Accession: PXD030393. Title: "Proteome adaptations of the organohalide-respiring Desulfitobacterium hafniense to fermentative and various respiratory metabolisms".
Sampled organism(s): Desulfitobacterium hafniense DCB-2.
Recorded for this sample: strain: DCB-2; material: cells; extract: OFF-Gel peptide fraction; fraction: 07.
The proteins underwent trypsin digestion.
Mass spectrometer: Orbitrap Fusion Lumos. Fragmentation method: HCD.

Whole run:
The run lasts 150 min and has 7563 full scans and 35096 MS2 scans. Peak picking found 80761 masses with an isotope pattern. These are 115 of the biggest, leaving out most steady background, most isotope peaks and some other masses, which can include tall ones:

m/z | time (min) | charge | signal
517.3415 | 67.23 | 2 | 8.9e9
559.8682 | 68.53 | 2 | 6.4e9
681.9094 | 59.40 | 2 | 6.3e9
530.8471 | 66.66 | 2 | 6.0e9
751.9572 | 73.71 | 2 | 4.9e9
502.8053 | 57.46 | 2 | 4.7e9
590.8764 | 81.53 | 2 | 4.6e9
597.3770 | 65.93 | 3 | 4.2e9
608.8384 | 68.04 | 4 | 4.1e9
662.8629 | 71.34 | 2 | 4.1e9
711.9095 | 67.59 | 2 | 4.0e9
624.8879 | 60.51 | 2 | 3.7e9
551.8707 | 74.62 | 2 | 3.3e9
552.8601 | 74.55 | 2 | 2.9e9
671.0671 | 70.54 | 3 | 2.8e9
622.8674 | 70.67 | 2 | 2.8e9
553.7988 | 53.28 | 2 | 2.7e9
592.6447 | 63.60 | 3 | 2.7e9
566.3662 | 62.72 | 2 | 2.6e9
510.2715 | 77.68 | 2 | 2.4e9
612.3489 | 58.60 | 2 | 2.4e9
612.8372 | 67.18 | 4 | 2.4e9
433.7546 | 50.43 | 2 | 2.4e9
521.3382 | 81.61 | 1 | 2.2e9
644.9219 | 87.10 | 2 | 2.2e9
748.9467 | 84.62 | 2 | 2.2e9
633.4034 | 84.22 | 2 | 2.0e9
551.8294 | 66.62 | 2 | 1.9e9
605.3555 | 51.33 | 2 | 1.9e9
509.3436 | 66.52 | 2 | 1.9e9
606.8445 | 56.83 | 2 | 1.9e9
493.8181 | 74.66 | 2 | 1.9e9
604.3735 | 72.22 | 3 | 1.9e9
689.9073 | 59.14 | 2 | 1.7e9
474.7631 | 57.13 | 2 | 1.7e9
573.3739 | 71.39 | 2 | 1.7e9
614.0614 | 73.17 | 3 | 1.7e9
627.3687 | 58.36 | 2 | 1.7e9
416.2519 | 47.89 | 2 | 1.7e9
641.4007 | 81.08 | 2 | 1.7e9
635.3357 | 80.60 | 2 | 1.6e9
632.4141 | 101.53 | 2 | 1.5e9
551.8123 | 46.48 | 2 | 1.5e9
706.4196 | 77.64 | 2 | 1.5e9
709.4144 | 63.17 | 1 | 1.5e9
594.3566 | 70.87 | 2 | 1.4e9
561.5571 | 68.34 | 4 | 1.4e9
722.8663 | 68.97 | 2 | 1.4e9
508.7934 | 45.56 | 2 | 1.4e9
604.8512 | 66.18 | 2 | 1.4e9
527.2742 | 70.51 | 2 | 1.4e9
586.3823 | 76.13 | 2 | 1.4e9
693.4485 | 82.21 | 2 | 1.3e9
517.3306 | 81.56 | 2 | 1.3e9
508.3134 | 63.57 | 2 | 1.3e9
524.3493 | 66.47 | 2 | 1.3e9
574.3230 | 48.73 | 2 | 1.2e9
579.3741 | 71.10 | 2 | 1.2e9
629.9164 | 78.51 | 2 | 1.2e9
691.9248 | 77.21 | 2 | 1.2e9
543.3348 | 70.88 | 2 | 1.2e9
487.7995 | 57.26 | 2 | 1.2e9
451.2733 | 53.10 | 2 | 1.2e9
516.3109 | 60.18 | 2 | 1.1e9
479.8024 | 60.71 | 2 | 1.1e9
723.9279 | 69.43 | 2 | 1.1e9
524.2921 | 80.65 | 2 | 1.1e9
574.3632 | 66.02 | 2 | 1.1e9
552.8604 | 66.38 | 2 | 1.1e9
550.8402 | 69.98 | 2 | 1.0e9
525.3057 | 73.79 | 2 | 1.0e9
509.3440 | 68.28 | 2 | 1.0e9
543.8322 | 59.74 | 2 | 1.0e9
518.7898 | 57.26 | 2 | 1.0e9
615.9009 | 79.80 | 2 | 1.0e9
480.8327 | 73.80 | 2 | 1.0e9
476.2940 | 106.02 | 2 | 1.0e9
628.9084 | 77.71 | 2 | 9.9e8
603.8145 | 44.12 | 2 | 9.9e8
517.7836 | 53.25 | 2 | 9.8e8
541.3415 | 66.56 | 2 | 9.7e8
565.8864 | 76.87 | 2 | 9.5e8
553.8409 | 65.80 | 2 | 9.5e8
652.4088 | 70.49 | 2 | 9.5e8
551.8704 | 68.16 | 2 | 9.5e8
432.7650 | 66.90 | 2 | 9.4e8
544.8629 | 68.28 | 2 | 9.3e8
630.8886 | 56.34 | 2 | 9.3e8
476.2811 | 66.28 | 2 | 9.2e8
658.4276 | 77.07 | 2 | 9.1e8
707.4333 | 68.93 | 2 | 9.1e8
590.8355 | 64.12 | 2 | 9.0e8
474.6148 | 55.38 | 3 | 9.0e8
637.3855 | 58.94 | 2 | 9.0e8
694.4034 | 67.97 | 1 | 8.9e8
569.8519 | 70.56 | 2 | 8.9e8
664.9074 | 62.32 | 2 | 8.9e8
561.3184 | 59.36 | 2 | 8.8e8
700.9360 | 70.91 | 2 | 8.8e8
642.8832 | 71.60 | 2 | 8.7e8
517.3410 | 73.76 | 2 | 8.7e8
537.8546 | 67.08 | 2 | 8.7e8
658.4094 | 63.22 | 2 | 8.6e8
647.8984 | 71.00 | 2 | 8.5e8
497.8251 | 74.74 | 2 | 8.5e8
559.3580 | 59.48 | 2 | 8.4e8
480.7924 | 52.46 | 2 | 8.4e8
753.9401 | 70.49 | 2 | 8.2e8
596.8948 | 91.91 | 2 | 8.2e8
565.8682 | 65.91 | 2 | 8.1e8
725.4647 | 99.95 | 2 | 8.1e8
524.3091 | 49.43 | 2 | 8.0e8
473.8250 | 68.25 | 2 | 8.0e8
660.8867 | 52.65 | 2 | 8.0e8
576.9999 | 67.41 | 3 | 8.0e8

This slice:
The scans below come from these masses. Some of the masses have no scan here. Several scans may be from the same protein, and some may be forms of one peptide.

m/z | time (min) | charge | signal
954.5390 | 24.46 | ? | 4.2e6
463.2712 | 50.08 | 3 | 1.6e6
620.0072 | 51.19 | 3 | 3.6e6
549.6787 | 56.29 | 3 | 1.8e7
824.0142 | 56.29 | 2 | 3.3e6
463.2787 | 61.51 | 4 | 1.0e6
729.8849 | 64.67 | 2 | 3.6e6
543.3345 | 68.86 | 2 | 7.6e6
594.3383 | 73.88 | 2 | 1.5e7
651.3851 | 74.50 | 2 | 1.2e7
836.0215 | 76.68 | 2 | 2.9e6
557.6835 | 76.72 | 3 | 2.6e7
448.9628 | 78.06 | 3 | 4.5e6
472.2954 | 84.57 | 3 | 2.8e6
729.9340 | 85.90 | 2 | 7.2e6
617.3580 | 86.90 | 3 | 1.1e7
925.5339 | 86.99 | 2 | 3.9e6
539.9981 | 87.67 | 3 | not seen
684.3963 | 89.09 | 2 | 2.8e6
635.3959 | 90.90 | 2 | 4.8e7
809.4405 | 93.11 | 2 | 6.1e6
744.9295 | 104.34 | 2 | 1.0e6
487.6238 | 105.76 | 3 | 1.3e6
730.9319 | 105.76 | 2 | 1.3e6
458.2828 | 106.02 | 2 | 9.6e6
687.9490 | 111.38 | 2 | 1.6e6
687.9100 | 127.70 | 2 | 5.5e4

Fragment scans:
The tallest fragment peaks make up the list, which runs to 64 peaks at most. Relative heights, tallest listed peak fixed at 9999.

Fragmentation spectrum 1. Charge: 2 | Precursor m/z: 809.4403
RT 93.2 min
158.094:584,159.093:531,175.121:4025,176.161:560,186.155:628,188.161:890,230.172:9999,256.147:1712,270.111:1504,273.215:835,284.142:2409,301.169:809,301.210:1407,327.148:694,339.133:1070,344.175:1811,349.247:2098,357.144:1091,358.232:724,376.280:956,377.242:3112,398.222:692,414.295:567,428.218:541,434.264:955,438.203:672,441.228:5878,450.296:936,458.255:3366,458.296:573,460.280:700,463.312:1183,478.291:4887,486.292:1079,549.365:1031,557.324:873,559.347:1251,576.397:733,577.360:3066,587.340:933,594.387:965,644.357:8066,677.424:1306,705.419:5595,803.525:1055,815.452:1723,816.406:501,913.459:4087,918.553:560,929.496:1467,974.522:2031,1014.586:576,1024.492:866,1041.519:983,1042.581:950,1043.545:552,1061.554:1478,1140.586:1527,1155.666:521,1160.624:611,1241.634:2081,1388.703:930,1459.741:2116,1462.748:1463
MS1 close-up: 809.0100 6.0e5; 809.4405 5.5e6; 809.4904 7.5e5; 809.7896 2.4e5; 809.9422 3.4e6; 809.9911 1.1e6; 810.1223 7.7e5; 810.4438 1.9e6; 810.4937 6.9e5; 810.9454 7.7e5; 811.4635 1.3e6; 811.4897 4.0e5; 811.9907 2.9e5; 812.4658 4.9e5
Fragment assignments: 158.09 (y1-NH3+), 159.09 (imm. W), 175.12 (y1+), 230.17 (intact tag), 256.15 (int(PW-CO)), 270.11 (int(PGD)), 284.14 (int(PW)), 344.18 (y2-NH3+), 349.25 (a1+), 357.14 (int(PGDS)), 377.24 (b1+), 441.23 (y3-NH3+), 450.30 (a2+), 458.26 (y3+), 460.28 (b2-H2O+), 478.29 (b2+), 549.37 (a3+), 557.32 (y4+), 559.35 (b3-H2O+), 577.36 (b3+), 644.36 (y5+), 677.42 (a4+), 705.42 (b4+), 816.41 (y7+), 913.46 (y8+), 974.52 (b7+), 1024.49 (y9-NH3+), 1041.52 (y9+), 1043.55 (b8-H2O+), 1061.55 (b8+), 1140.59 (y10+), 1160.62 (b9+), 1241.63 (y11+)
Proposed sequence: [TMT6plex]-FTVQPGDSVPWR, probability 0.99

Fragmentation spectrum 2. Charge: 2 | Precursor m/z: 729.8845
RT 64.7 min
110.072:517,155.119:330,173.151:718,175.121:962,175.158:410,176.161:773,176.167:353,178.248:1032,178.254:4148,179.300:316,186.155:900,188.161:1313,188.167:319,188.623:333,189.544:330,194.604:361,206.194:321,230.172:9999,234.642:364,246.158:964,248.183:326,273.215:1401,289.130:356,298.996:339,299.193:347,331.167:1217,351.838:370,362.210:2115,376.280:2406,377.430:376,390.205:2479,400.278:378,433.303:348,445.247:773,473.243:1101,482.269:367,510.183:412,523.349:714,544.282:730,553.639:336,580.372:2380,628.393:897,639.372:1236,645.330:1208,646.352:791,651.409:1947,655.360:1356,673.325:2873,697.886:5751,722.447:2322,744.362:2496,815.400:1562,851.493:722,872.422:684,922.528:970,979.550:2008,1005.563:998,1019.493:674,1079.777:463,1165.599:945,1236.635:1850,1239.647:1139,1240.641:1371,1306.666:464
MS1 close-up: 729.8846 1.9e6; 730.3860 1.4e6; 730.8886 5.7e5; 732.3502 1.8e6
Fragment assignments: 230.17 (intact tag), 362.21 (a1+), 376.28 (y1+), 390.21 (b1+), 473.24 (b2-CH4SO+), 523.35 (y2+), 544.28 (b3-CH4SO+), 580.37 (y3+), 651.41 (y4+), 673.33 (b4-CH4SO+), 697.89 (precursor-CH4SO++), 722.45 (y5+), 744.36 (b5-CH4SO+), 815.40 (b6-CH4SO+), 851.49 (y6+), 872.42 (b7-CH4SO+), 922.53 (y7+), 1005.56 (y8-CH4SO+), 1019.49 (b8-CH4SO+)
Proposed sequence: [TMT6plex]-C[Carbamidomethyl]M[Oxidation]AEAAGFK[TMT6plex], probability 0.99

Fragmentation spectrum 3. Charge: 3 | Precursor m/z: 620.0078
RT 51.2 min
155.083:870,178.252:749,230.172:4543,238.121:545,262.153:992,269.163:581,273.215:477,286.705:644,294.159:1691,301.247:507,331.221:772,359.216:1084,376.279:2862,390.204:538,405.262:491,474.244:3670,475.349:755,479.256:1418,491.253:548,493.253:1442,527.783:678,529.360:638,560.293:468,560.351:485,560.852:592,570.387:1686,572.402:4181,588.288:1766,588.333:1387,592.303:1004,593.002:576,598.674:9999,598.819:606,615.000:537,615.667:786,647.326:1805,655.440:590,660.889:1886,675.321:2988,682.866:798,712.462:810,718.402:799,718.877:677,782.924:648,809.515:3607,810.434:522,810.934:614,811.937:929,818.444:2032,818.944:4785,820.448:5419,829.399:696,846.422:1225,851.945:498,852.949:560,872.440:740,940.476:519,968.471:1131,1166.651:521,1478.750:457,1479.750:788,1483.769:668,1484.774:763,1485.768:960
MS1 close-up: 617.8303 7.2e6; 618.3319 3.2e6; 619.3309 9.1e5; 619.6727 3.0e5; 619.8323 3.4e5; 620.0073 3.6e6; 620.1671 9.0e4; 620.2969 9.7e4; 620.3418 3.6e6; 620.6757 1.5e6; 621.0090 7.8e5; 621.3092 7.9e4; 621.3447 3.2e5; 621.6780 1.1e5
Fragment assignments: 230.17 (intact tag), 286.71 (y3++), 331.22 (a1+), 359.22 (b1+), 376.28 (y1+), 474.24 (b2+), 475.35 (y2+), 493.25 (b7++), 560.29 (a3+), 572.40 (y3+), 588.29 (b3+), 598.67 (precursor-CH4SO+++), 647.33 (a4+), 655.44 (y4-CH4SO+), 675.32 (b4+), 712.46 (y5-CH4SO+), 809.52 (y6-CH4SO+), 829.40 (b6+), 968.47 (b7-NH3+)
Proposed sequence: [TMT6plex]-EDNSPGRPGM[Oxidation]PVK[TMT6plex], probability 0.98

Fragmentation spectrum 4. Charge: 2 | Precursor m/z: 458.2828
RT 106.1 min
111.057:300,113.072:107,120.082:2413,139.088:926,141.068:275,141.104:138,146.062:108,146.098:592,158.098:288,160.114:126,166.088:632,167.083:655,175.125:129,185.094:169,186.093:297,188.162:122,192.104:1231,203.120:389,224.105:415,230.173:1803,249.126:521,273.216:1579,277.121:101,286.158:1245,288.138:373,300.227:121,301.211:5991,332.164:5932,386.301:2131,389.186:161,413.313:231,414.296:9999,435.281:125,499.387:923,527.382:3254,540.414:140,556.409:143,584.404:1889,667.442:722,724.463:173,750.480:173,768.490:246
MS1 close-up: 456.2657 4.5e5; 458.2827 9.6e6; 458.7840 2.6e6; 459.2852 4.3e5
Fragment assignments: none
Proposed sequence: no confident match

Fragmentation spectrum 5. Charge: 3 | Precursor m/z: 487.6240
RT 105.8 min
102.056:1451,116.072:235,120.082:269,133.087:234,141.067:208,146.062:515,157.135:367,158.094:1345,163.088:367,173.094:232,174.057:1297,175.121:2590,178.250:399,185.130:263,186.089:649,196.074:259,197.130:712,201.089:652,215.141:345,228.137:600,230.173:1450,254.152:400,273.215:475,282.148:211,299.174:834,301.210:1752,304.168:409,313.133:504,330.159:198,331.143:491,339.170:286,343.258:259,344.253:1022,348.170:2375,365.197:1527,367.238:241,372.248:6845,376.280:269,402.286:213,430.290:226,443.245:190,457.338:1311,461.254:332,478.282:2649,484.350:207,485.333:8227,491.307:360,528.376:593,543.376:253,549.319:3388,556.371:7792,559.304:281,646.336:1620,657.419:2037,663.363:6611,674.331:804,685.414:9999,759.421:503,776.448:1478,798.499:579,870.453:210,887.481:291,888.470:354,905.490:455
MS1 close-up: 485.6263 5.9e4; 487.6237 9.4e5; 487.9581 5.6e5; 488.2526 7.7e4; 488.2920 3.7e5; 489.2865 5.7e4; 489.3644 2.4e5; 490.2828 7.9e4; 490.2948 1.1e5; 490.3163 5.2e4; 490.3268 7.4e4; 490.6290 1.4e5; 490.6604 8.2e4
Fragment assignments: 102.06 (imm. E), 157.14 (int(AI-CO)), 158.09 (y1-NH3+), 173.09 (int(AE-CO)), 175.12 (y1+), 185.13 (int(AI)), 186.09 (int(NA)), 201.09 (int(AE)), 228.14 (int(IN)), 230.17 (intact tag), 273.22 (a1+), 299.17 (int(INA)), 301.21 (b1+), 304.17 (int(LW[Trp->Kynurenin])), 344.25 (a2+), 348.17 (y2-NH3+), 365.20 (y2+), 372.25 (b2+), 457.34 (a3+), 461.25 (y3-NH3+), 478.28 (y3+), 485.33 (b3+), 528.38 (a4+), 549.32 (y4+), 556.37 (b4+), 646.34 (y5-NH3+), 657.42 (a5+), 663.36 (y5+), 685.41 (b5+), 759.42 (y6-NH3+), 776.45 (y6+), 798.50 (b6+), 887.48 (y7-H2O+), 888.47 (y7-NH3+), 905.49 (y7+)
Proposed sequence: [TMT6plex]-AAIAEINALW[Trp->Kynurenin]R, probability 0.90

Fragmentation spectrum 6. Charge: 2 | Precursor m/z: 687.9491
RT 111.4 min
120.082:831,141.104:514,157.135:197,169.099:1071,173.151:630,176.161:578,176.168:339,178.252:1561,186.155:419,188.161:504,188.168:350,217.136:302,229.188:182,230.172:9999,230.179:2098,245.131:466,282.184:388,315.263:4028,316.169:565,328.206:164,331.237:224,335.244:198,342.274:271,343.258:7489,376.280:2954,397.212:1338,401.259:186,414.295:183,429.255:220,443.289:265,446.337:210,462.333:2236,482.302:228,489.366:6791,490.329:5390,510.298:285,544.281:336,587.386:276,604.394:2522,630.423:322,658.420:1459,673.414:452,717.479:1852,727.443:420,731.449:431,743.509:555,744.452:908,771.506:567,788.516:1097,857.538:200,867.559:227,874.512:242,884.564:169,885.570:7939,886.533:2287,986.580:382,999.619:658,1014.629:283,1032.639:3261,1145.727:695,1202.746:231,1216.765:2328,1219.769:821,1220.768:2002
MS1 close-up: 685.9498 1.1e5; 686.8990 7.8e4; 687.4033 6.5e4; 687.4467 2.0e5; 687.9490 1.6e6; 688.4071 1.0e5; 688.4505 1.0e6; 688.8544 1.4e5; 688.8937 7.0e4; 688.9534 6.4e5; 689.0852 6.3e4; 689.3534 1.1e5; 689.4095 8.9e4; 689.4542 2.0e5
Fragment assignments: 120.08 (imm. F), 141.10 (int(PA-CO)), 169.10 (int(PA)), 217.14 (int(FP-CO)), 230.17 (intact tag), 245.13 (int(FP)), 282.18 (int(PAI)), 315.26 (a1+), 316.17 (int(FPA)), 343.26 (b1+), 376.28 (y1+), 397.21 (int(PAID)), 429.26 (int(FPAI)), 443.29 (y6++), 462.33 (a2+), 489.37 (y2+), 490.33 (b2+), 510.30 (int(PAIDL)), 587.39 (b3+), 604.39 (y3+), 630.42 (a4+), 658.42 (b4+), 717.48 (y4+), 743.51 (a5+), 771.51 (b5+), 788.52 (y5+), 867.56 (y6-H2O+), 885.57 (y6+), 886.53 (b6+), 999.62 (b7+), 1014.63 (y7-H2O+), 1032.64 (y7+)
Proposed sequence: [TMT6plex]-LFPAIDLK[TMT6plex], probability 0.99

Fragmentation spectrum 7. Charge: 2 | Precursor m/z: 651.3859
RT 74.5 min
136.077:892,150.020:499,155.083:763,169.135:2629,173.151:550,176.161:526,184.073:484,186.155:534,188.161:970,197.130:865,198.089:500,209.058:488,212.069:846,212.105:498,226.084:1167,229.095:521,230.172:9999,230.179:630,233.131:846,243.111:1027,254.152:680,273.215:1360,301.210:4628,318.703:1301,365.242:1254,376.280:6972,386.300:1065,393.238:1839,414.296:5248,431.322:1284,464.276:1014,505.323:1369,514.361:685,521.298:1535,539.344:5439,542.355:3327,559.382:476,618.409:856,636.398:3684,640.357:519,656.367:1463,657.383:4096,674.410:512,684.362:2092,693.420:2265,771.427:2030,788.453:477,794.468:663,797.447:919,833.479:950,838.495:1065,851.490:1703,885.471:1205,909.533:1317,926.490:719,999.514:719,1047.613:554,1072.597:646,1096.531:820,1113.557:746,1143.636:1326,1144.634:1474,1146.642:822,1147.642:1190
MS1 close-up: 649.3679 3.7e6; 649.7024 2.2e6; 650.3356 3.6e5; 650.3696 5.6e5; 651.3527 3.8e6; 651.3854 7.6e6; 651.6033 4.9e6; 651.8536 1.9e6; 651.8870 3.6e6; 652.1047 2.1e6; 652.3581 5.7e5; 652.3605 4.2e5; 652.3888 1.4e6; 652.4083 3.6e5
Fragment assignments: 136.08 (imm. Y), 230.17 (intact tag), 365.24 (a1+), 376.28 (y1+), 393.24 (b1+), 464.28 (b2+), 505.32 (y2+), 521.30 (b3+), 618.41 (y3+), 656.37 (a4+), 684.36 (b4+), 797.45 (b5+), 838.50 (y5+), 909.53 (y6+), 926.49 (b6+)
Proposed sequence: [TMT6plex]-YAGYIEK[TMT6plex], probability 0.99

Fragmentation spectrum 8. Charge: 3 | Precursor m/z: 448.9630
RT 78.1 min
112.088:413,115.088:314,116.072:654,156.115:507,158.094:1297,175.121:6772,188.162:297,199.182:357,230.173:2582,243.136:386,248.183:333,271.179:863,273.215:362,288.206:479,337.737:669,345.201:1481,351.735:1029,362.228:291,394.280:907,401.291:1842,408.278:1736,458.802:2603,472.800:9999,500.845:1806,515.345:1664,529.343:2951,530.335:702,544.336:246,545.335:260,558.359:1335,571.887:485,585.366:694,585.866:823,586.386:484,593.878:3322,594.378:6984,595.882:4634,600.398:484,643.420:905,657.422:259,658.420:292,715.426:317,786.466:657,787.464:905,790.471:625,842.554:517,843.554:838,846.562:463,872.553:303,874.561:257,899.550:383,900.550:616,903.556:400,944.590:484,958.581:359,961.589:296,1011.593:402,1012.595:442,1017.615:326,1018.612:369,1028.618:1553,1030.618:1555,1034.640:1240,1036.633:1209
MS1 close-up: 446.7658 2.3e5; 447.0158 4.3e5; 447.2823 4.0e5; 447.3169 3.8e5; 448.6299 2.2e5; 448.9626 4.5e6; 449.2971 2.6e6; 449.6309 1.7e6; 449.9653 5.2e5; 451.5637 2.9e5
Fragment assignments: 112.09 (imm. R-NH3), 158.09 (y1-NH3+), 175.12 (y1+), 230.17 (intact tag), 243.14 (int(LE)), 271.18 (y2-NH3+), 288.21 (y2+), 345.20 (b1+), 351.74 (b2++), 401.29 (y3+), 408.28 (b3++), 472.80 (b4++), 500.85 (y6++), 529.34 (b5++), 530.34 (y4+), 600.40 (int(K[TMT6plex]LE)), 643.42 (y5+), 944.59 (b4+)
Proposed sequence: [TMT6plex]-DK[TMT6plex]LELLR, probability 0.99

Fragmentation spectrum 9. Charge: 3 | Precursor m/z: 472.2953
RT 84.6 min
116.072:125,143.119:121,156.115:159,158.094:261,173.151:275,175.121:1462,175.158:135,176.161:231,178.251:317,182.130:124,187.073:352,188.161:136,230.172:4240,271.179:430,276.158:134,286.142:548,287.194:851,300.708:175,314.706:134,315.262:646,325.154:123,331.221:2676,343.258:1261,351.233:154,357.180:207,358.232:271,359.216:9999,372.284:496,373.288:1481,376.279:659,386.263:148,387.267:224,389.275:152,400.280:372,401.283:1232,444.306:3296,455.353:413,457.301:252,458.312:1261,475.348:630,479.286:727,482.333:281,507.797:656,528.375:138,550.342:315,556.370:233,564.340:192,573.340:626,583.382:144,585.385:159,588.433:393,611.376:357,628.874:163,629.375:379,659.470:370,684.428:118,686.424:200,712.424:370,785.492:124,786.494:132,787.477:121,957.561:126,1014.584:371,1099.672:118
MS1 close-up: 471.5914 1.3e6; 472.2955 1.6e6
Fragment assignments: 158.09 (y1-NH3+), 175.12 (y1+), 230.17 (intact tag), 271.18 (y2-NH3+), 286.14 (int(LDG)), 314.71 (b3++), 315.26 (a1+), 343.26 (b1+), 458.31 (y4+), 479.29 (b6++), 482.33 (b2-NH3+), 507.80 (b7++), 564.34 (b8++), 573.34 (y5+), 611.38 (b3-NH3+), 686.42 (y6+), 712.42 (b4-NH3+), 787.48 (y7+), 957.56 (b6+), 1014.58 (b7+)
Proposed sequence: [TMT6plex]-IRETLDGIIR, probability 0.99

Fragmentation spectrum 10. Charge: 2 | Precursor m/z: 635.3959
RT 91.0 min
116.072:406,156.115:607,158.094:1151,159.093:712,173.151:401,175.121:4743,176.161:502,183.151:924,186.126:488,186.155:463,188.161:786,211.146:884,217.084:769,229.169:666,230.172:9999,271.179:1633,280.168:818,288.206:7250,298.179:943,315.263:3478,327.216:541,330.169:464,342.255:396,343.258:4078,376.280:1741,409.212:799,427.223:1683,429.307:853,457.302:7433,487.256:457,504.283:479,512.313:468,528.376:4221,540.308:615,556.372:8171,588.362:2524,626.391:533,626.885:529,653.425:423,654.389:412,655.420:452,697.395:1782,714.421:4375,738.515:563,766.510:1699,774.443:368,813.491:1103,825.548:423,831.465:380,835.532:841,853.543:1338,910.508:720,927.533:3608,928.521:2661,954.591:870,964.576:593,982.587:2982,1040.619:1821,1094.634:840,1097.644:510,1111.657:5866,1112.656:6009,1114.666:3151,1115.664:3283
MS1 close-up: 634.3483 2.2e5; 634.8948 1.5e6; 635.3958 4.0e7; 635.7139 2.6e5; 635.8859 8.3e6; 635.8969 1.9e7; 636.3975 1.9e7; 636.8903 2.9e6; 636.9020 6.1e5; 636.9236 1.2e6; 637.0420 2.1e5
Fragment assignments: 158.09 (y1-NH3+), 175.12 (y1+), 183.15 (int(PL-CO)), 211.15 (int(PL)), 217.08 (int(SE)), 230.17 (intact tag), 271.18 (y2-NH3+), 280.17 (int(PLS-H2O)), 288.21 (y2+), 298.18 (int(PLS)), 315.26 (a1+), 330.17 (int(LSE)), 343.26 (b1+), 427.22 (int(PLSE)), 429.31 (a2+), 457.30 (b2+), 487.26 (y4-NH3+), 504.28 (y4+), 528.38 (a3+), 540.31 (int(PLSEI)), 556.37 (b3+), 626.39 (precursor-H2O++), 626.89 (precursor-NH3++), 653.43 (b4+), 697.40 (y6-NH3+), 714.42 (y6+), 738.52 (a5+), 766.51 (b5+), 813.49 (y7+), 825.55 (a6+), 835.53 (b6-H2O+), 853.54 (b6+), 910.51 (y8-NH3+), 927.53 (y8+), 954.59 (a7+), 964.58 (b7-H2O+), 982.59 (b7+)
Proposed sequence: [TMT6plex]-LNVPLSEIR, probability 0.99

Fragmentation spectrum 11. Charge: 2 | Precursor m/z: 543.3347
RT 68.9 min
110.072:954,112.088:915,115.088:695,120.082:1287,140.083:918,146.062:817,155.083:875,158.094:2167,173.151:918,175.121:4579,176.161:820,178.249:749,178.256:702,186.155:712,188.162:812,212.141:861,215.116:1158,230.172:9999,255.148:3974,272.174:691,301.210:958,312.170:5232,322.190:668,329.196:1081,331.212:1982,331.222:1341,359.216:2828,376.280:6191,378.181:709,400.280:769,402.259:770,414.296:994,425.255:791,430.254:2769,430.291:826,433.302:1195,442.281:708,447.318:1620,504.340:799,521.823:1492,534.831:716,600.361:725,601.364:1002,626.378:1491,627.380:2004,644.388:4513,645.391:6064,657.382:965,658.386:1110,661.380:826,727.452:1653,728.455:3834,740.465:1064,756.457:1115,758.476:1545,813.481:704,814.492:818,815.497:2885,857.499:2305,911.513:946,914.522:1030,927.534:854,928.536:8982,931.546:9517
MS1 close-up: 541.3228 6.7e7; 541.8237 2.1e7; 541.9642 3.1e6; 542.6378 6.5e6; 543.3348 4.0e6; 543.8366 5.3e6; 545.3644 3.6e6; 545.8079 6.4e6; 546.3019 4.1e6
Fragment assignments: 112.09 (imm. R-NH3), 158.09 (y1-NH3+), 175.12 (y1+), 230.17 (intact tag), 255.15 (y2-NH3+), 272.17 (y2+), 312.17 (y3-NH3+), 329.20 (y3+), 331.22 (a1+), 359.22 (b1+), 402.26 (a2+), 425.26 (y4-NH3+), 430.25 (b2+), 442.28 (y4+), 626.38 (b4-H2O+), 644.39 (b4+), 727.45 (y7+), 814.49 (b6+)
Proposed sequence: [TMT6plex]-EALTIGPR, probability 0.99

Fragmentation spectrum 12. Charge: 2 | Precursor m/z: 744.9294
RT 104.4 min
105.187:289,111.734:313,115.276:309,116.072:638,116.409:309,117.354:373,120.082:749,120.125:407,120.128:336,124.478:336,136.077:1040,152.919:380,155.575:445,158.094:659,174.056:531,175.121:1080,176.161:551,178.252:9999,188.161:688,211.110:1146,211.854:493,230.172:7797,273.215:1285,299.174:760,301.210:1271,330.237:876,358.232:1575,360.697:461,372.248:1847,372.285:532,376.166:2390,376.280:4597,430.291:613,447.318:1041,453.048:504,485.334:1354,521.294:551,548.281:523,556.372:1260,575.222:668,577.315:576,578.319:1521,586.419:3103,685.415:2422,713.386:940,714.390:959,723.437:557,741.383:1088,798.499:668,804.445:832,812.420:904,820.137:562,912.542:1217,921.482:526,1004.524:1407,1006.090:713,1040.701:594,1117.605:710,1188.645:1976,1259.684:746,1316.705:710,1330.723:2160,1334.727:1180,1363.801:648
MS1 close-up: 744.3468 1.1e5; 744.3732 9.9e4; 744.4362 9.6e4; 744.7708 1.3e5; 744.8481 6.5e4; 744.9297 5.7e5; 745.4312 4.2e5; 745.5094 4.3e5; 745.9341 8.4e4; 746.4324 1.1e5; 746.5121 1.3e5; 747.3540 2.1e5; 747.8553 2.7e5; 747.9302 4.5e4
Against scan 5, this peptide measures about 27.99 Da heavier. Shared peaks include scan 5's b1+, b2+, b3+, b4+, b5+, b6+ and y1+. Shifted by that mass: scan 5's y4+ to 577.32, y6+ to 804.45.
Fragment assignments: 158.09 (y1-NH3+), 175.12 (y1+), 230.17 (intact tag), 273.22 (a1+), 299.17 (int(INA)), 301.21 (b1+), 372.25 (b2+), 376.17 (y2-NH3+), 485.33 (b3+), 556.37 (b4+), 577.32 (y4+), 685.42 (b5+), 798.50 (b6+), 804.45 (y6+), 912.54 (b7+), 1004.52 (y8+), 1117.61 (y9+), 1188.65 (y10+)
Proposed sequence: [TMT6plex]-AAIAEINALW[Dioxidation]R, probability 0.90

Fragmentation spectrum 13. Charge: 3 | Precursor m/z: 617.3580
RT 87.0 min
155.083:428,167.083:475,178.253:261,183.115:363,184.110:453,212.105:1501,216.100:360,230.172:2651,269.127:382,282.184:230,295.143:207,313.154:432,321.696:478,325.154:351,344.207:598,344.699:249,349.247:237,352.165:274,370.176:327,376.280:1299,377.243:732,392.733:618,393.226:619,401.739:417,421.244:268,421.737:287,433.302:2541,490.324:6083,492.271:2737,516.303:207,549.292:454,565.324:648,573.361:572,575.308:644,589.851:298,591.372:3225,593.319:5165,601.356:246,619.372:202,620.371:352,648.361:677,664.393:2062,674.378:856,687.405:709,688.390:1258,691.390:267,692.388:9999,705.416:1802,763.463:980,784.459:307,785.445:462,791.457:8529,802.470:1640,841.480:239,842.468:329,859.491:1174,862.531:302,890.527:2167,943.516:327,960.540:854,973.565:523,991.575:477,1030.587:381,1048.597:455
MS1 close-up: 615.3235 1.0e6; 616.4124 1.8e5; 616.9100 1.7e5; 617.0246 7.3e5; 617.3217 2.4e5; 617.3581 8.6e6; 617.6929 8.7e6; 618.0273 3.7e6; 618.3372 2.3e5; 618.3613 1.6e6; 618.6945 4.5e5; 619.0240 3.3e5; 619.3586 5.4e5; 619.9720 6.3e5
Fragment assignments: 155.08 (int(GP)), 184.11 (int(PN-CO)), 212.11 (int(PN)), 216.10 (int(NT)), 230.17 (intact tag), 269.13 (int(GPN)), 295.14 (int(PNT-H2O)), 313.15 (int(PNT)), 344.21 (y5-H2O++), 344.70 (y5-NH3++), 349.25 (a1+), 370.18 (int(TGPN)), 376.28 (y1+), 377.24 (b1+), 392.73 (y6-H2O++), 393.23 (y6-NH3++), 401.74 (y6++), 421.24 (y7-H2O++), 421.74 (y7-NH3++), 433.30 (y2+), 490.32 (y3+), 492.27 (b2+), 565.32 (a3+), 573.36 (y4-H2O+), 575.31 (b3-H2O+), 591.37 (y4+), 593.32 (b3+), 620.37 (y11-H2O++), 664.39 (a4+), 674.38 (b4-H2O+), 687.41 (y5-H2O+), 688.39 (y5-NH3+), 692.39 (b4+), 705.42 (y5+), 763.46 (a5+), 784.46 (y6-H2O+), 785.45 (y6-NH3+), 791.46 (b5+), 802.47 (y6+), 841.48 (y7-H2O+), 842.47 (y7-NH3+), 859.49 (y7+), 862.53 (a6+), 890.53 (b6+), 943.52 (y8-NH3+), 960.54 (y8+), 973.57 (b7-H2O+), 991.58 (b7+), 1030.59 (b8-H2O+), 1048.60 (b8+)
Proposed sequence: [TMT6plex]-FDTVVVTGPNTGGK[TMT6plex], probability 0.99

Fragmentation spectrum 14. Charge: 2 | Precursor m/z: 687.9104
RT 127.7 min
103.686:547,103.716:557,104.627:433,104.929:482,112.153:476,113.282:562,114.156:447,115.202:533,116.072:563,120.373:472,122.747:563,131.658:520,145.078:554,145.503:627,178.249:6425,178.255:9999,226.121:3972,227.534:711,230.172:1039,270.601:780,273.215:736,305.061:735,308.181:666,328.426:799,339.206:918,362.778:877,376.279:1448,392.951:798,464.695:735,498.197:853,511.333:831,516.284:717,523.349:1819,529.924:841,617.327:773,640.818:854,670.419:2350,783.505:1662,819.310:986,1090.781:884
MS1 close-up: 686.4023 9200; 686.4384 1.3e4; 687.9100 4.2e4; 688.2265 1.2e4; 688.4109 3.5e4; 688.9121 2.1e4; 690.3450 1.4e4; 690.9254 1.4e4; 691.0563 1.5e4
Fragment assignments: none
Proposed sequence: no peptide assigned

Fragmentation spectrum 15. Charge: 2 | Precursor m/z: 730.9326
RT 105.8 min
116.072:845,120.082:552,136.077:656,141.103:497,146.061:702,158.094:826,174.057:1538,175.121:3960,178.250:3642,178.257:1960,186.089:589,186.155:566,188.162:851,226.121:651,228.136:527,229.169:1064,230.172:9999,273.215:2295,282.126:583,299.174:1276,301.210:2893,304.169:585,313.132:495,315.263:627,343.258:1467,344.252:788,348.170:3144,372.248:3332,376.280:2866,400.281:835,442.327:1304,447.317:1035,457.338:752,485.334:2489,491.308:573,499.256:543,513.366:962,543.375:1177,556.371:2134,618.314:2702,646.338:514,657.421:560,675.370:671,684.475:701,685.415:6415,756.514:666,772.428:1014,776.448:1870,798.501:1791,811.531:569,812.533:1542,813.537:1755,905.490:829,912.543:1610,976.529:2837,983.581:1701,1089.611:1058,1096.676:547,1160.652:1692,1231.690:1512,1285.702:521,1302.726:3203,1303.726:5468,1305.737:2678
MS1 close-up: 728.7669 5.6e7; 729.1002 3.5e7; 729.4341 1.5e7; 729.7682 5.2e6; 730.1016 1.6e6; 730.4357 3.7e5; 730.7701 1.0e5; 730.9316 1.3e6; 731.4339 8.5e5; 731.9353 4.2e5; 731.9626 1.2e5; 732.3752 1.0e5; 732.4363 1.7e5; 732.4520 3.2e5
The same neutral mass as scan 5, at another charge and at about the same time. Shared peaks include scan 5's b2+, b3+, b4+, b5+, b6+, y1+, y6+ and y7+.
Fragment assignments: 158.09 (y1-NH3+), 175.12 (y1+), 186.09 (int(NA)), 228.14 (int(IN)), 230.17 (intact tag), 273.22 (a1+), 299.17 (int(INA)), 301.21 (b1+), 304.17 (int(LW[Trp->Kynurenin])), 344.25 (a2+), 348.17 (y2-NH3+), 372.25 (b2+), 457.34 (a3+), 485.33 (b3+), 556.37 (b4+), 646.34 (y5-NH3+), 657.42 (a5+), 685.42 (b5+), 776.45 (y6+), 798.50 (b6+), 905.49 (y7+), 912.54 (b7+), 976.53 (y8+), 983.58 (b8+), 1089.61 (y9+), 1096.68 (b9+), 1160.65 (y10+)
Proposed sequence: [TMT6plex]-AAIAEINALW[Trp->Kynurenin]R, probability 0.90

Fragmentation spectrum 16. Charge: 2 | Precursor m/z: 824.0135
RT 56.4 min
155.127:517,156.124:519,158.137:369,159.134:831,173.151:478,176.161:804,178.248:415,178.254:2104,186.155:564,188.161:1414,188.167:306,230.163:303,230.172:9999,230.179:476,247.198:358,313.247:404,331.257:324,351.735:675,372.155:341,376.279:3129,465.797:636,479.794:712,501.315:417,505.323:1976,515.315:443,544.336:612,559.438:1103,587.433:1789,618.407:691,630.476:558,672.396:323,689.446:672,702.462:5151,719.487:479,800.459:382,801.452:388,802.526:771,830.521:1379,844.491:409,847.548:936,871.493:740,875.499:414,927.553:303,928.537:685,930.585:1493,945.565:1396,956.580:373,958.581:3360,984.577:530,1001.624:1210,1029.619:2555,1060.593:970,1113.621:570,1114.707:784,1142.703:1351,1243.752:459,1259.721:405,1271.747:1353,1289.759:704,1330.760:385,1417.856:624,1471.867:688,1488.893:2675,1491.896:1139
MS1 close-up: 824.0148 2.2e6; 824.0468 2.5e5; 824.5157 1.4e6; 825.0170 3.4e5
Fragment assignments: 230.17 (intact tag), 372.16 (int(DQQ)), 376.28 (y1+), 479.79 (b4++), 505.32 (y2+), 515.32 (b5++), 559.44 (a1+), 587.43 (b1+), 618.41 (y3+), 689.45 (y4+), 702.46 (b2+), 802.53 (a3+), 830.52 (b3+), 927.55 (y6-H2O+), 928.54 (y6-NH3+), 930.59 (a4+), 945.57 (y6+), 958.58 (b4+), 1001.62 (a5+), 1029.62 (b5+), 1060.59 (y7+), 1114.71 (a6+), 1142.70 (b6+), 1243.75 (a7+), 1271.75 (b7+)
Proposed sequence: [TMT6plex]-K[TMT6plex]DQQAIEK[TMT6plex], probability 0.99

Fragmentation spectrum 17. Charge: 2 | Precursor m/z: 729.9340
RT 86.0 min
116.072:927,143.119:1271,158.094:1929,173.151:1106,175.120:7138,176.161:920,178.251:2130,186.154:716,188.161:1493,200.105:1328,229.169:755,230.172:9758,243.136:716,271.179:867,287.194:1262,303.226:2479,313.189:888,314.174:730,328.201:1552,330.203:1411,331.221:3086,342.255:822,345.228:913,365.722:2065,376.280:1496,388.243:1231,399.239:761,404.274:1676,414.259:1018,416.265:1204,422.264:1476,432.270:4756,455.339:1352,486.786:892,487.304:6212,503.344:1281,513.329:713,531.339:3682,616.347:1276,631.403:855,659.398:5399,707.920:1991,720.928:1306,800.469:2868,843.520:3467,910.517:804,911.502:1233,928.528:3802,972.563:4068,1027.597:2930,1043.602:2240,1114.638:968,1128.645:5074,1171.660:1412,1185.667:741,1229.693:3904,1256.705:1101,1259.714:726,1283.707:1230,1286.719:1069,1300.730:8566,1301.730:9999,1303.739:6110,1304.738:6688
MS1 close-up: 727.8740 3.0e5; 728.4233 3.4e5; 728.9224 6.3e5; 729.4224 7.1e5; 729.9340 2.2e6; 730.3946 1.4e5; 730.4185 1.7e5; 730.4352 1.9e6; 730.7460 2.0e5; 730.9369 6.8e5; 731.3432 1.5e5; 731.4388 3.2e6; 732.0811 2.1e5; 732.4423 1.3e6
Fragment assignments: 158.09 (y1-NH3+), 175.12 (y1+), 200.11 (int(QA)), 230.17 (intact tag), 243.14 (int(LE)), 271.18 (y2-NH3+), 303.23 (a1+), 313.19 (int(QAL)), 314.17 (int(ALE)), 328.20 (y3-NH3+), 331.22 (b1+), 345.23 (y3+), 399.24 (y4-NH3+), 404.27 (a2+), 414.26 (b2-H2O+), 416.27 (y4+), 432.27 (b2+), 487.30 (y5+), 503.34 (a3+), 513.33 (b3-H2O+), 531.34 (b3+), 616.35 (y6+), 631.40 (a4+), 659.40 (b4+), 720.93 (precursor-H2O++), 800.47 (y8+), 843.52 (b6+), 910.52 (y9-H2O+), 911.50 (y9-NH3+), 928.53 (y9+), 972.56 (b7+), 1027.60 (y10+), 1043.60 (b8+), 1114.64 (b9+), 1128.65 (y11+), 1171.66 (b10+)
Proposed sequence: [TMT6plex]-TTVQALEAAGLR, probability 0.99

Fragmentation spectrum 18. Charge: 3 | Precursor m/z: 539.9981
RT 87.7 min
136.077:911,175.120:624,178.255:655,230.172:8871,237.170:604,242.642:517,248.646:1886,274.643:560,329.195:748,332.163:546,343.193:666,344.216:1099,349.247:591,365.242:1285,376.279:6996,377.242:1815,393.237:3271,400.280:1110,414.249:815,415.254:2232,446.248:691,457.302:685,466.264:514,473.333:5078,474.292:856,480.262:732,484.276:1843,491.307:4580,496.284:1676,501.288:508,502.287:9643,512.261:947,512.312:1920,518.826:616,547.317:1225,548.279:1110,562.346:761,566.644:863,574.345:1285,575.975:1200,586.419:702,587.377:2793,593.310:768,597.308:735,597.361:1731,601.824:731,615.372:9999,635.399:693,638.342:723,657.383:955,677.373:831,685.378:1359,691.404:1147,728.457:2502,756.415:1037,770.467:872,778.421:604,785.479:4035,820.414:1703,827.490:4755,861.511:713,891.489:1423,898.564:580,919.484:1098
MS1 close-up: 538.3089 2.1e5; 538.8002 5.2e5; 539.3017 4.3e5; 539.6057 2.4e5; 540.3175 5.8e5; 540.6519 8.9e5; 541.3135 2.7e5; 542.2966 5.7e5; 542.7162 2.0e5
Fragment assignments: 230.17 (intact tag), 237.17 (y2++), 376.28 (y1+), 400.28 (b2+), 473.33 (y2+), 586.42 (y3+), 820.41 (b5+), 891.49 (a6+), 919.48 (b6+)
Proposed sequence: [TMT6plex]-GIM[Dioxidation]EQVILPK[TMT6plex], probability 0.90

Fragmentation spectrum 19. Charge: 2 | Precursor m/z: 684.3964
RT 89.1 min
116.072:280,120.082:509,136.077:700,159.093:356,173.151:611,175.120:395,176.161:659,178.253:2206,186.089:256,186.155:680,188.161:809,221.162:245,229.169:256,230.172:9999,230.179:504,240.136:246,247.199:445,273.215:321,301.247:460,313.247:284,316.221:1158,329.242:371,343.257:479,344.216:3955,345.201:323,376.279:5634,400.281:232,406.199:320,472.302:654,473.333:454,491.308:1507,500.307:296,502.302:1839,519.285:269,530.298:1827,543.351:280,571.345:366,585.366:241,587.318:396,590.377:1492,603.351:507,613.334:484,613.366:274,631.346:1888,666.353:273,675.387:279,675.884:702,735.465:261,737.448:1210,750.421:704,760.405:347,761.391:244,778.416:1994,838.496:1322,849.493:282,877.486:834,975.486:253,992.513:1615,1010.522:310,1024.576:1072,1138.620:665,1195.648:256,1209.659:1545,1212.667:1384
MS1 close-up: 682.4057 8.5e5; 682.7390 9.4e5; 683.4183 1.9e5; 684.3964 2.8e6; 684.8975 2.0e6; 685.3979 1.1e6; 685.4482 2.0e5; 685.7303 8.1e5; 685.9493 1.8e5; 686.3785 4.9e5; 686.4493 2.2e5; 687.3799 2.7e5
Fragment assignments: 120.08 (imm. F), 159.09 (imm. W), 230.17 (intact tag), 316.22 (a1+), 344.22 (b1+), 376.28 (y1+), 491.31 (y2+), 502.30 (a2+), 530.30 (b2+), 590.38 (y3+), 603.35 (a3+), 613.33 (b3-H2O+), 631.35 (b3+), 675.39 (precursor-H2O++), 675.88 (precursor-NH3++), 737.45 (y4+), 750.42 (a4+), 760.41 (b4-H2O+), 761.39 (b4-NH3+), 778.42 (b4+), 838.50 (y5+), 849.49 (a5+), 877.49 (b5+), 975.49 (b6-NH3+), 992.51 (b6+), 1024.58 (y6+)
Proposed sequence: [TMT6plex]-NWTFVDK[TMT6plex], probability 0.99

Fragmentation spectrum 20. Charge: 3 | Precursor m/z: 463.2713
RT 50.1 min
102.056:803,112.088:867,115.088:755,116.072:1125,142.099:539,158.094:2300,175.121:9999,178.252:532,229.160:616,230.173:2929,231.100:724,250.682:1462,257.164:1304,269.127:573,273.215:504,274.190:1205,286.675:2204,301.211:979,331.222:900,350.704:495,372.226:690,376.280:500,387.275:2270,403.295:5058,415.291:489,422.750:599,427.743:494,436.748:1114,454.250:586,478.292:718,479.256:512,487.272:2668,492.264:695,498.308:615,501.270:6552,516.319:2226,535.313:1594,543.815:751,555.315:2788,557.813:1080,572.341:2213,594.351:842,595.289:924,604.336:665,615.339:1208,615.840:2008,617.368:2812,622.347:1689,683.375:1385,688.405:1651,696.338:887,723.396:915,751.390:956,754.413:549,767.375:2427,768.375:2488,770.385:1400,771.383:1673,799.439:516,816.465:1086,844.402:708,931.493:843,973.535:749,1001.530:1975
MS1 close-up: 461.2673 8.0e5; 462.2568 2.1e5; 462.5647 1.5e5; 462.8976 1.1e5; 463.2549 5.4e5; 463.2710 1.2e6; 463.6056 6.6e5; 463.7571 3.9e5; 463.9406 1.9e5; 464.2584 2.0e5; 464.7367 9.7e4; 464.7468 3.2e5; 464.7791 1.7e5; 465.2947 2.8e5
Fragment assignments: 102.06 (imm. E), 112.09 (imm. R-NH3), 158.09 (y1-NH3+), 175.12 (y1+), 229.16 (b2++), 230.17 (intact tag), 231.10 (int(TE)), 257.16 (y2-NH3+), 273.22 (a1+), 274.19 (y2+), 286.68 (b3++), 301.21 (b1+), 350.70 (b4++), 387.28 (y3+), 427.74 (b6-H2O++), 436.75 (b6++), 492.26 (b7-H2O++), 498.31 (y4-H2O+), 501.27 (b7++), 516.32 (y4+), 555.32 (b3-NH3+), 557.81 (b8++), 572.34 (b3+), 617.37 (y5+), 683.38 (b4-NH3+), 688.41 (y6+), 754.41 (b5-NH3+), 799.44 (y7-NH3+), 816.47 (y7+), 931.49 (y8+), 973.54 (a7+), 1001.53 (b7+)
Proposed sequence: [TMT6plex]-ARDQATEIVR, probability 0.99

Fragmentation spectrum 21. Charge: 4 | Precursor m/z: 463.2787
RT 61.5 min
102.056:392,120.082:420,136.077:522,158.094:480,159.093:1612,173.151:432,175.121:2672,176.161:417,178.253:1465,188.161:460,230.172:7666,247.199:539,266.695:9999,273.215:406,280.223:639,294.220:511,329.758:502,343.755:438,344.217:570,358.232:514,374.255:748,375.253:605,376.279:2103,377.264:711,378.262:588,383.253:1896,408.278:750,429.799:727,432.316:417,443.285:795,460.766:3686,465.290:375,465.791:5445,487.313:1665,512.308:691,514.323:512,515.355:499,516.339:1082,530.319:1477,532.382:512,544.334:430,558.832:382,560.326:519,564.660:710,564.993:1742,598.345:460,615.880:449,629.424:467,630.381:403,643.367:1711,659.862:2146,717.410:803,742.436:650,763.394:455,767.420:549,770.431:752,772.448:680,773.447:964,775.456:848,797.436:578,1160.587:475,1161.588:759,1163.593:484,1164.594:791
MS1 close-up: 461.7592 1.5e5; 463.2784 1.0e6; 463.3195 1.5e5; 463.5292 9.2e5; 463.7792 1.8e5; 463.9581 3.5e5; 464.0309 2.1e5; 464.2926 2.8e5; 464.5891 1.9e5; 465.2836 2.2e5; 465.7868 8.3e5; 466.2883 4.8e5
Fragment assignments: 102.06 (imm. E), 158.09 (y1-NH3+), 159.09 (imm. W), 175.12 (y1+), 230.17 (intact tag), 266.70 (y2++), 294.22 (b1++), 343.76 (b2++), 408.28 (b3++), 460.77 (y5++), 465.79 (b4++), 515.36 (y2-NH3+), 532.38 (y2+), 558.83 (b5++), 560.33 (int(SDK[TMT6plex])), 630.38 (y3-NH3+), 659.86 (b7++), 717.41 (y4-NH3+), 1164.59 (y7+)
Proposed sequence: [TMT6plex]-K[TMT6plex]VEDWSDK[TMT6plex]R, probability 0.99

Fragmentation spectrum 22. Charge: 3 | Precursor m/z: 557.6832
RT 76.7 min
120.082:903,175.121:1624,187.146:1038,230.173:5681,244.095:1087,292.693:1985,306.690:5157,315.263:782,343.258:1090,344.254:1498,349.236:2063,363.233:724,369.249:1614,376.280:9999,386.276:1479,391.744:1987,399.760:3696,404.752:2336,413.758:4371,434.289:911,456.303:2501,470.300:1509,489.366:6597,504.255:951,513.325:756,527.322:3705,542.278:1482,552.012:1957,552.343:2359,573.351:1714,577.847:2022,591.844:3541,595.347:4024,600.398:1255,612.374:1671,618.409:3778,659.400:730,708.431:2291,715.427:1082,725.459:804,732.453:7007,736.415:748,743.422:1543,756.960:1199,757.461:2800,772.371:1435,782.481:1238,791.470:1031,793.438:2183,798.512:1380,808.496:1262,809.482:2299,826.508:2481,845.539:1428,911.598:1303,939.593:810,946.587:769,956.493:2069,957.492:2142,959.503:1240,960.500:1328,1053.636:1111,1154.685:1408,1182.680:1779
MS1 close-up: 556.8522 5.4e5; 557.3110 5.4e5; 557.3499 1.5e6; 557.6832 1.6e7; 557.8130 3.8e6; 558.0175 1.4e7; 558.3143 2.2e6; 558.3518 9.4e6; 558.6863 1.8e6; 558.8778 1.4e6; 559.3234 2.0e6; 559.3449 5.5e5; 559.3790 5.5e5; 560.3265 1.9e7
Fragment assignments: 230.17 (intact tag), 244.10 (int(NE)), 306.69 (b3++), 363.23 (b4++), 376.28 (y1+), 386.28 (b1+), 404.75 (b5-H2O++), 413.76 (b5++), 470.30 (b6++), 489.37 (y2+), 527.32 (b7++), 552.01 (precursor-NH3+++), 552.34 (precursor-NH3+++ isotope), 591.84 (b8++), 595.35 (b3-NH3+), 600.40 (y3-H2O+), 612.37 (b3+), 618.41 (y3+), 708.43 (b4-NH3+), 715.43 (y4-NH3+), 725.46 (b4+), 732.45 (y4+), 798.51 (a5+), 808.50 (b5-H2O+), 809.48 (b5-NH3+), 826.51 (b5+), 845.54 (y5+), 911.60 (a6+), 939.59 (b6+), 946.59 (y6+), 1053.64 (b7+), 1154.69 (a8+), 1182.68 (b8+)
Proposed sequence: [TMT6plex]-RPEITINEIK[TMT6plex], probability 0.99

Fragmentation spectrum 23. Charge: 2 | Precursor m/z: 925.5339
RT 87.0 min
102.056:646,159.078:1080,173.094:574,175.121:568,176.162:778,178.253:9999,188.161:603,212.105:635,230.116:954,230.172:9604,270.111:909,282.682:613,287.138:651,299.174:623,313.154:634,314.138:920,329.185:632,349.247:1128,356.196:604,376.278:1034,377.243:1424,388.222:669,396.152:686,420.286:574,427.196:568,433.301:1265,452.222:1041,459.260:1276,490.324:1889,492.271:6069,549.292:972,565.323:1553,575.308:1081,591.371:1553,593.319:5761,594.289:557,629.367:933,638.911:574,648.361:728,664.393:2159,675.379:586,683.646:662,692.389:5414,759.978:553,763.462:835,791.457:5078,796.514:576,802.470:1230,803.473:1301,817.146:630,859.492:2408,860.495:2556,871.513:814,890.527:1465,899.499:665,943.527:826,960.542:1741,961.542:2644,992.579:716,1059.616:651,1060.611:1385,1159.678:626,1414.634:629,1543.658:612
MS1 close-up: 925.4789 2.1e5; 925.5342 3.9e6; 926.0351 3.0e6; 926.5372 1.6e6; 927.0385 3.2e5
The same neutral mass as scan 13, in a different charge state and at about the same time. Shared peaks include that scan's b6+, y1+, y2+, y3+, y4+, y6+, y7+ and y8+.
Fragment assignments: 159.08 (int(TG)), 212.11 (int(PN)), 230.17 (intact tag), 313.15 (int(PNT)), 349.25 (a1+), 376.28 (y1+), 377.24 (b1+), 427.20 (int(PNTGG)), 433.30 (y2+), 490.32 (y3+), 492.27 (b2+), 565.32 (a3+), 575.31 (b3-H2O+), 591.37 (y4+), 593.32 (b3+), 664.39 (a4+), 692.39 (b4+), 763.46 (a5+), 791.46 (b5+), 802.47 (y6+), 859.49 (y7+), 860.50 (y7+ isotope), 890.53 (b6+), 960.54 (y8+), 1059.62 (y9+)
Proposed sequence: [TMT6plex]-FDTVVVTGPNTGGK[TMT6plex], probability 0.99

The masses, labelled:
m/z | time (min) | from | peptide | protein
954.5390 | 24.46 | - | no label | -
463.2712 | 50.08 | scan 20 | [TMT6plex]-ARDQATEIVR | mutS2
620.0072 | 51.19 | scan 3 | [TMT6plex]-EDNSPGRPGM[Oxidation]PVK[TMT6plex] | 4Fe-4S ferredoxin iron-sulfur binding domain-containing protein (B8FVJ7)
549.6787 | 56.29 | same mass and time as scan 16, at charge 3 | [TMT6plex]-K[TMT6plex]DQQAIEK[TMT6plex] | mutS2
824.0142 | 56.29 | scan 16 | [TMT6plex]-K[TMT6plex]DQQAIEK[TMT6plex] | mutS2
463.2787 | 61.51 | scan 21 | [TMT6plex]-K[TMT6plex]VEDWSDK[TMT6plex]R | 4Fe-4S ferredoxin iron-sulfur binding domain-containing protein (B8FVJ7)
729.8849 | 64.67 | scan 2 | [TMT6plex]-C[Carbamidomethyl]M[Oxidation]AEAAGFK[TMT6plex] | Cobalamin B12-binding domain protein (B8FQI7)
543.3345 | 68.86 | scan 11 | [TMT6plex]-EALTIGPR | 4Fe-4S ferredoxin iron-sulfur binding domain-containing protein (B8FVJ7)
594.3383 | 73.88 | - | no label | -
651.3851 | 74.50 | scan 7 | [TMT6plex]-YAGYIEK[TMT6plex] | mnmG
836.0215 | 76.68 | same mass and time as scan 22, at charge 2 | [TMT6plex]-RPEITINEIK[TMT6plex] | mnmG
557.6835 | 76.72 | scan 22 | [TMT6plex]-RPEITINEIK[TMT6plex] | mnmG
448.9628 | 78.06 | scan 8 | [TMT6plex]-DK[TMT6plex]LELLR | DEAD/DEAH box helicase domain protein (B8FYM7)
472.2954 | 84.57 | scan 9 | [TMT6plex]-IRETLDGIIR | mutS2
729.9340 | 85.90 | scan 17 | [TMT6plex]-TTVQALEAAGLR | Cobalamin B12-binding domain protein (B8FQI7)
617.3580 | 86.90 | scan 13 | [TMT6plex]-FDTVVVTGPNTGGK[TMT6plex] | mutS2
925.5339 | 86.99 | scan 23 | [TMT6plex]-FDTVVVTGPNTGGK[TMT6plex] | mutS2
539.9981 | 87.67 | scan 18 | [TMT6plex]-GIM[Dioxidation]EQVILPK[TMT6plex] | mutS2
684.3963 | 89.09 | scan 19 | [TMT6plex]-NWTFVDK[TMT6plex] | 4Fe-4S ferredoxin iron-sulfur binding domain-containing protein (B8FVJ7)
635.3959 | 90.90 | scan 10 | [TMT6plex]-LNVPLSEIR | mutS2
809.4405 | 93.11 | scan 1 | [TMT6plex]-FTVQPGDSVPWR | mnmG
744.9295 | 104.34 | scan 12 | [TMT6plex]-AAIAEINALW[Dioxidation]R | mnmG
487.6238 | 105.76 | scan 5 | [TMT6plex]-AAIAEINALW[Trp->Kynurenin]R | mnmG
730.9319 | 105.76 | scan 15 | [TMT6plex]-AAIAEINALW[Trp->Kynurenin]R | mnmG
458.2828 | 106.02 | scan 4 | no label | -
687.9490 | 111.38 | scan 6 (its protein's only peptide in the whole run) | [TMT6plex]-LFPAIDLK[TMT6plex] | hisA (rests on one peptide)
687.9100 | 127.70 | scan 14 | no label | -

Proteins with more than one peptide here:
- Scans 1, 5, 7, 12, 15 and 22: 4 peptides of tRNA uridine 5-carboxymethylaminomethyl modification enzyme MnmG (mnmG, B8G0L2). These scans cover residues 216-227, 477-487, 522-531 and 554-560 of its 637 residues.
- Scans 2 and 17: 2 peptides of Cobalamin B12-binding domain protein (Dhaf_1835, B8FQI7). These scans cover residues 112-120 and 160-171 of its 212 residues.
- Scans 3, 11, 19 and 21: 4 peptides of 4Fe-4S ferredoxin iron-sulfur binding domain-containing protein (Dhaf_4394, B8FVJ7). These scans cover residues 89-97, 107-113, 225-232 and 284-296 of its 356 residues.
- Scans 9, 10, 13, 16, 18, 20 and 23: 6 peptides of Endonuclease MutS2 (mutS2, B8G0M9). These scans cover residues 120-129, 167-176, 326-339, 570-579, 601-608 and 674-682 of its 789 residues.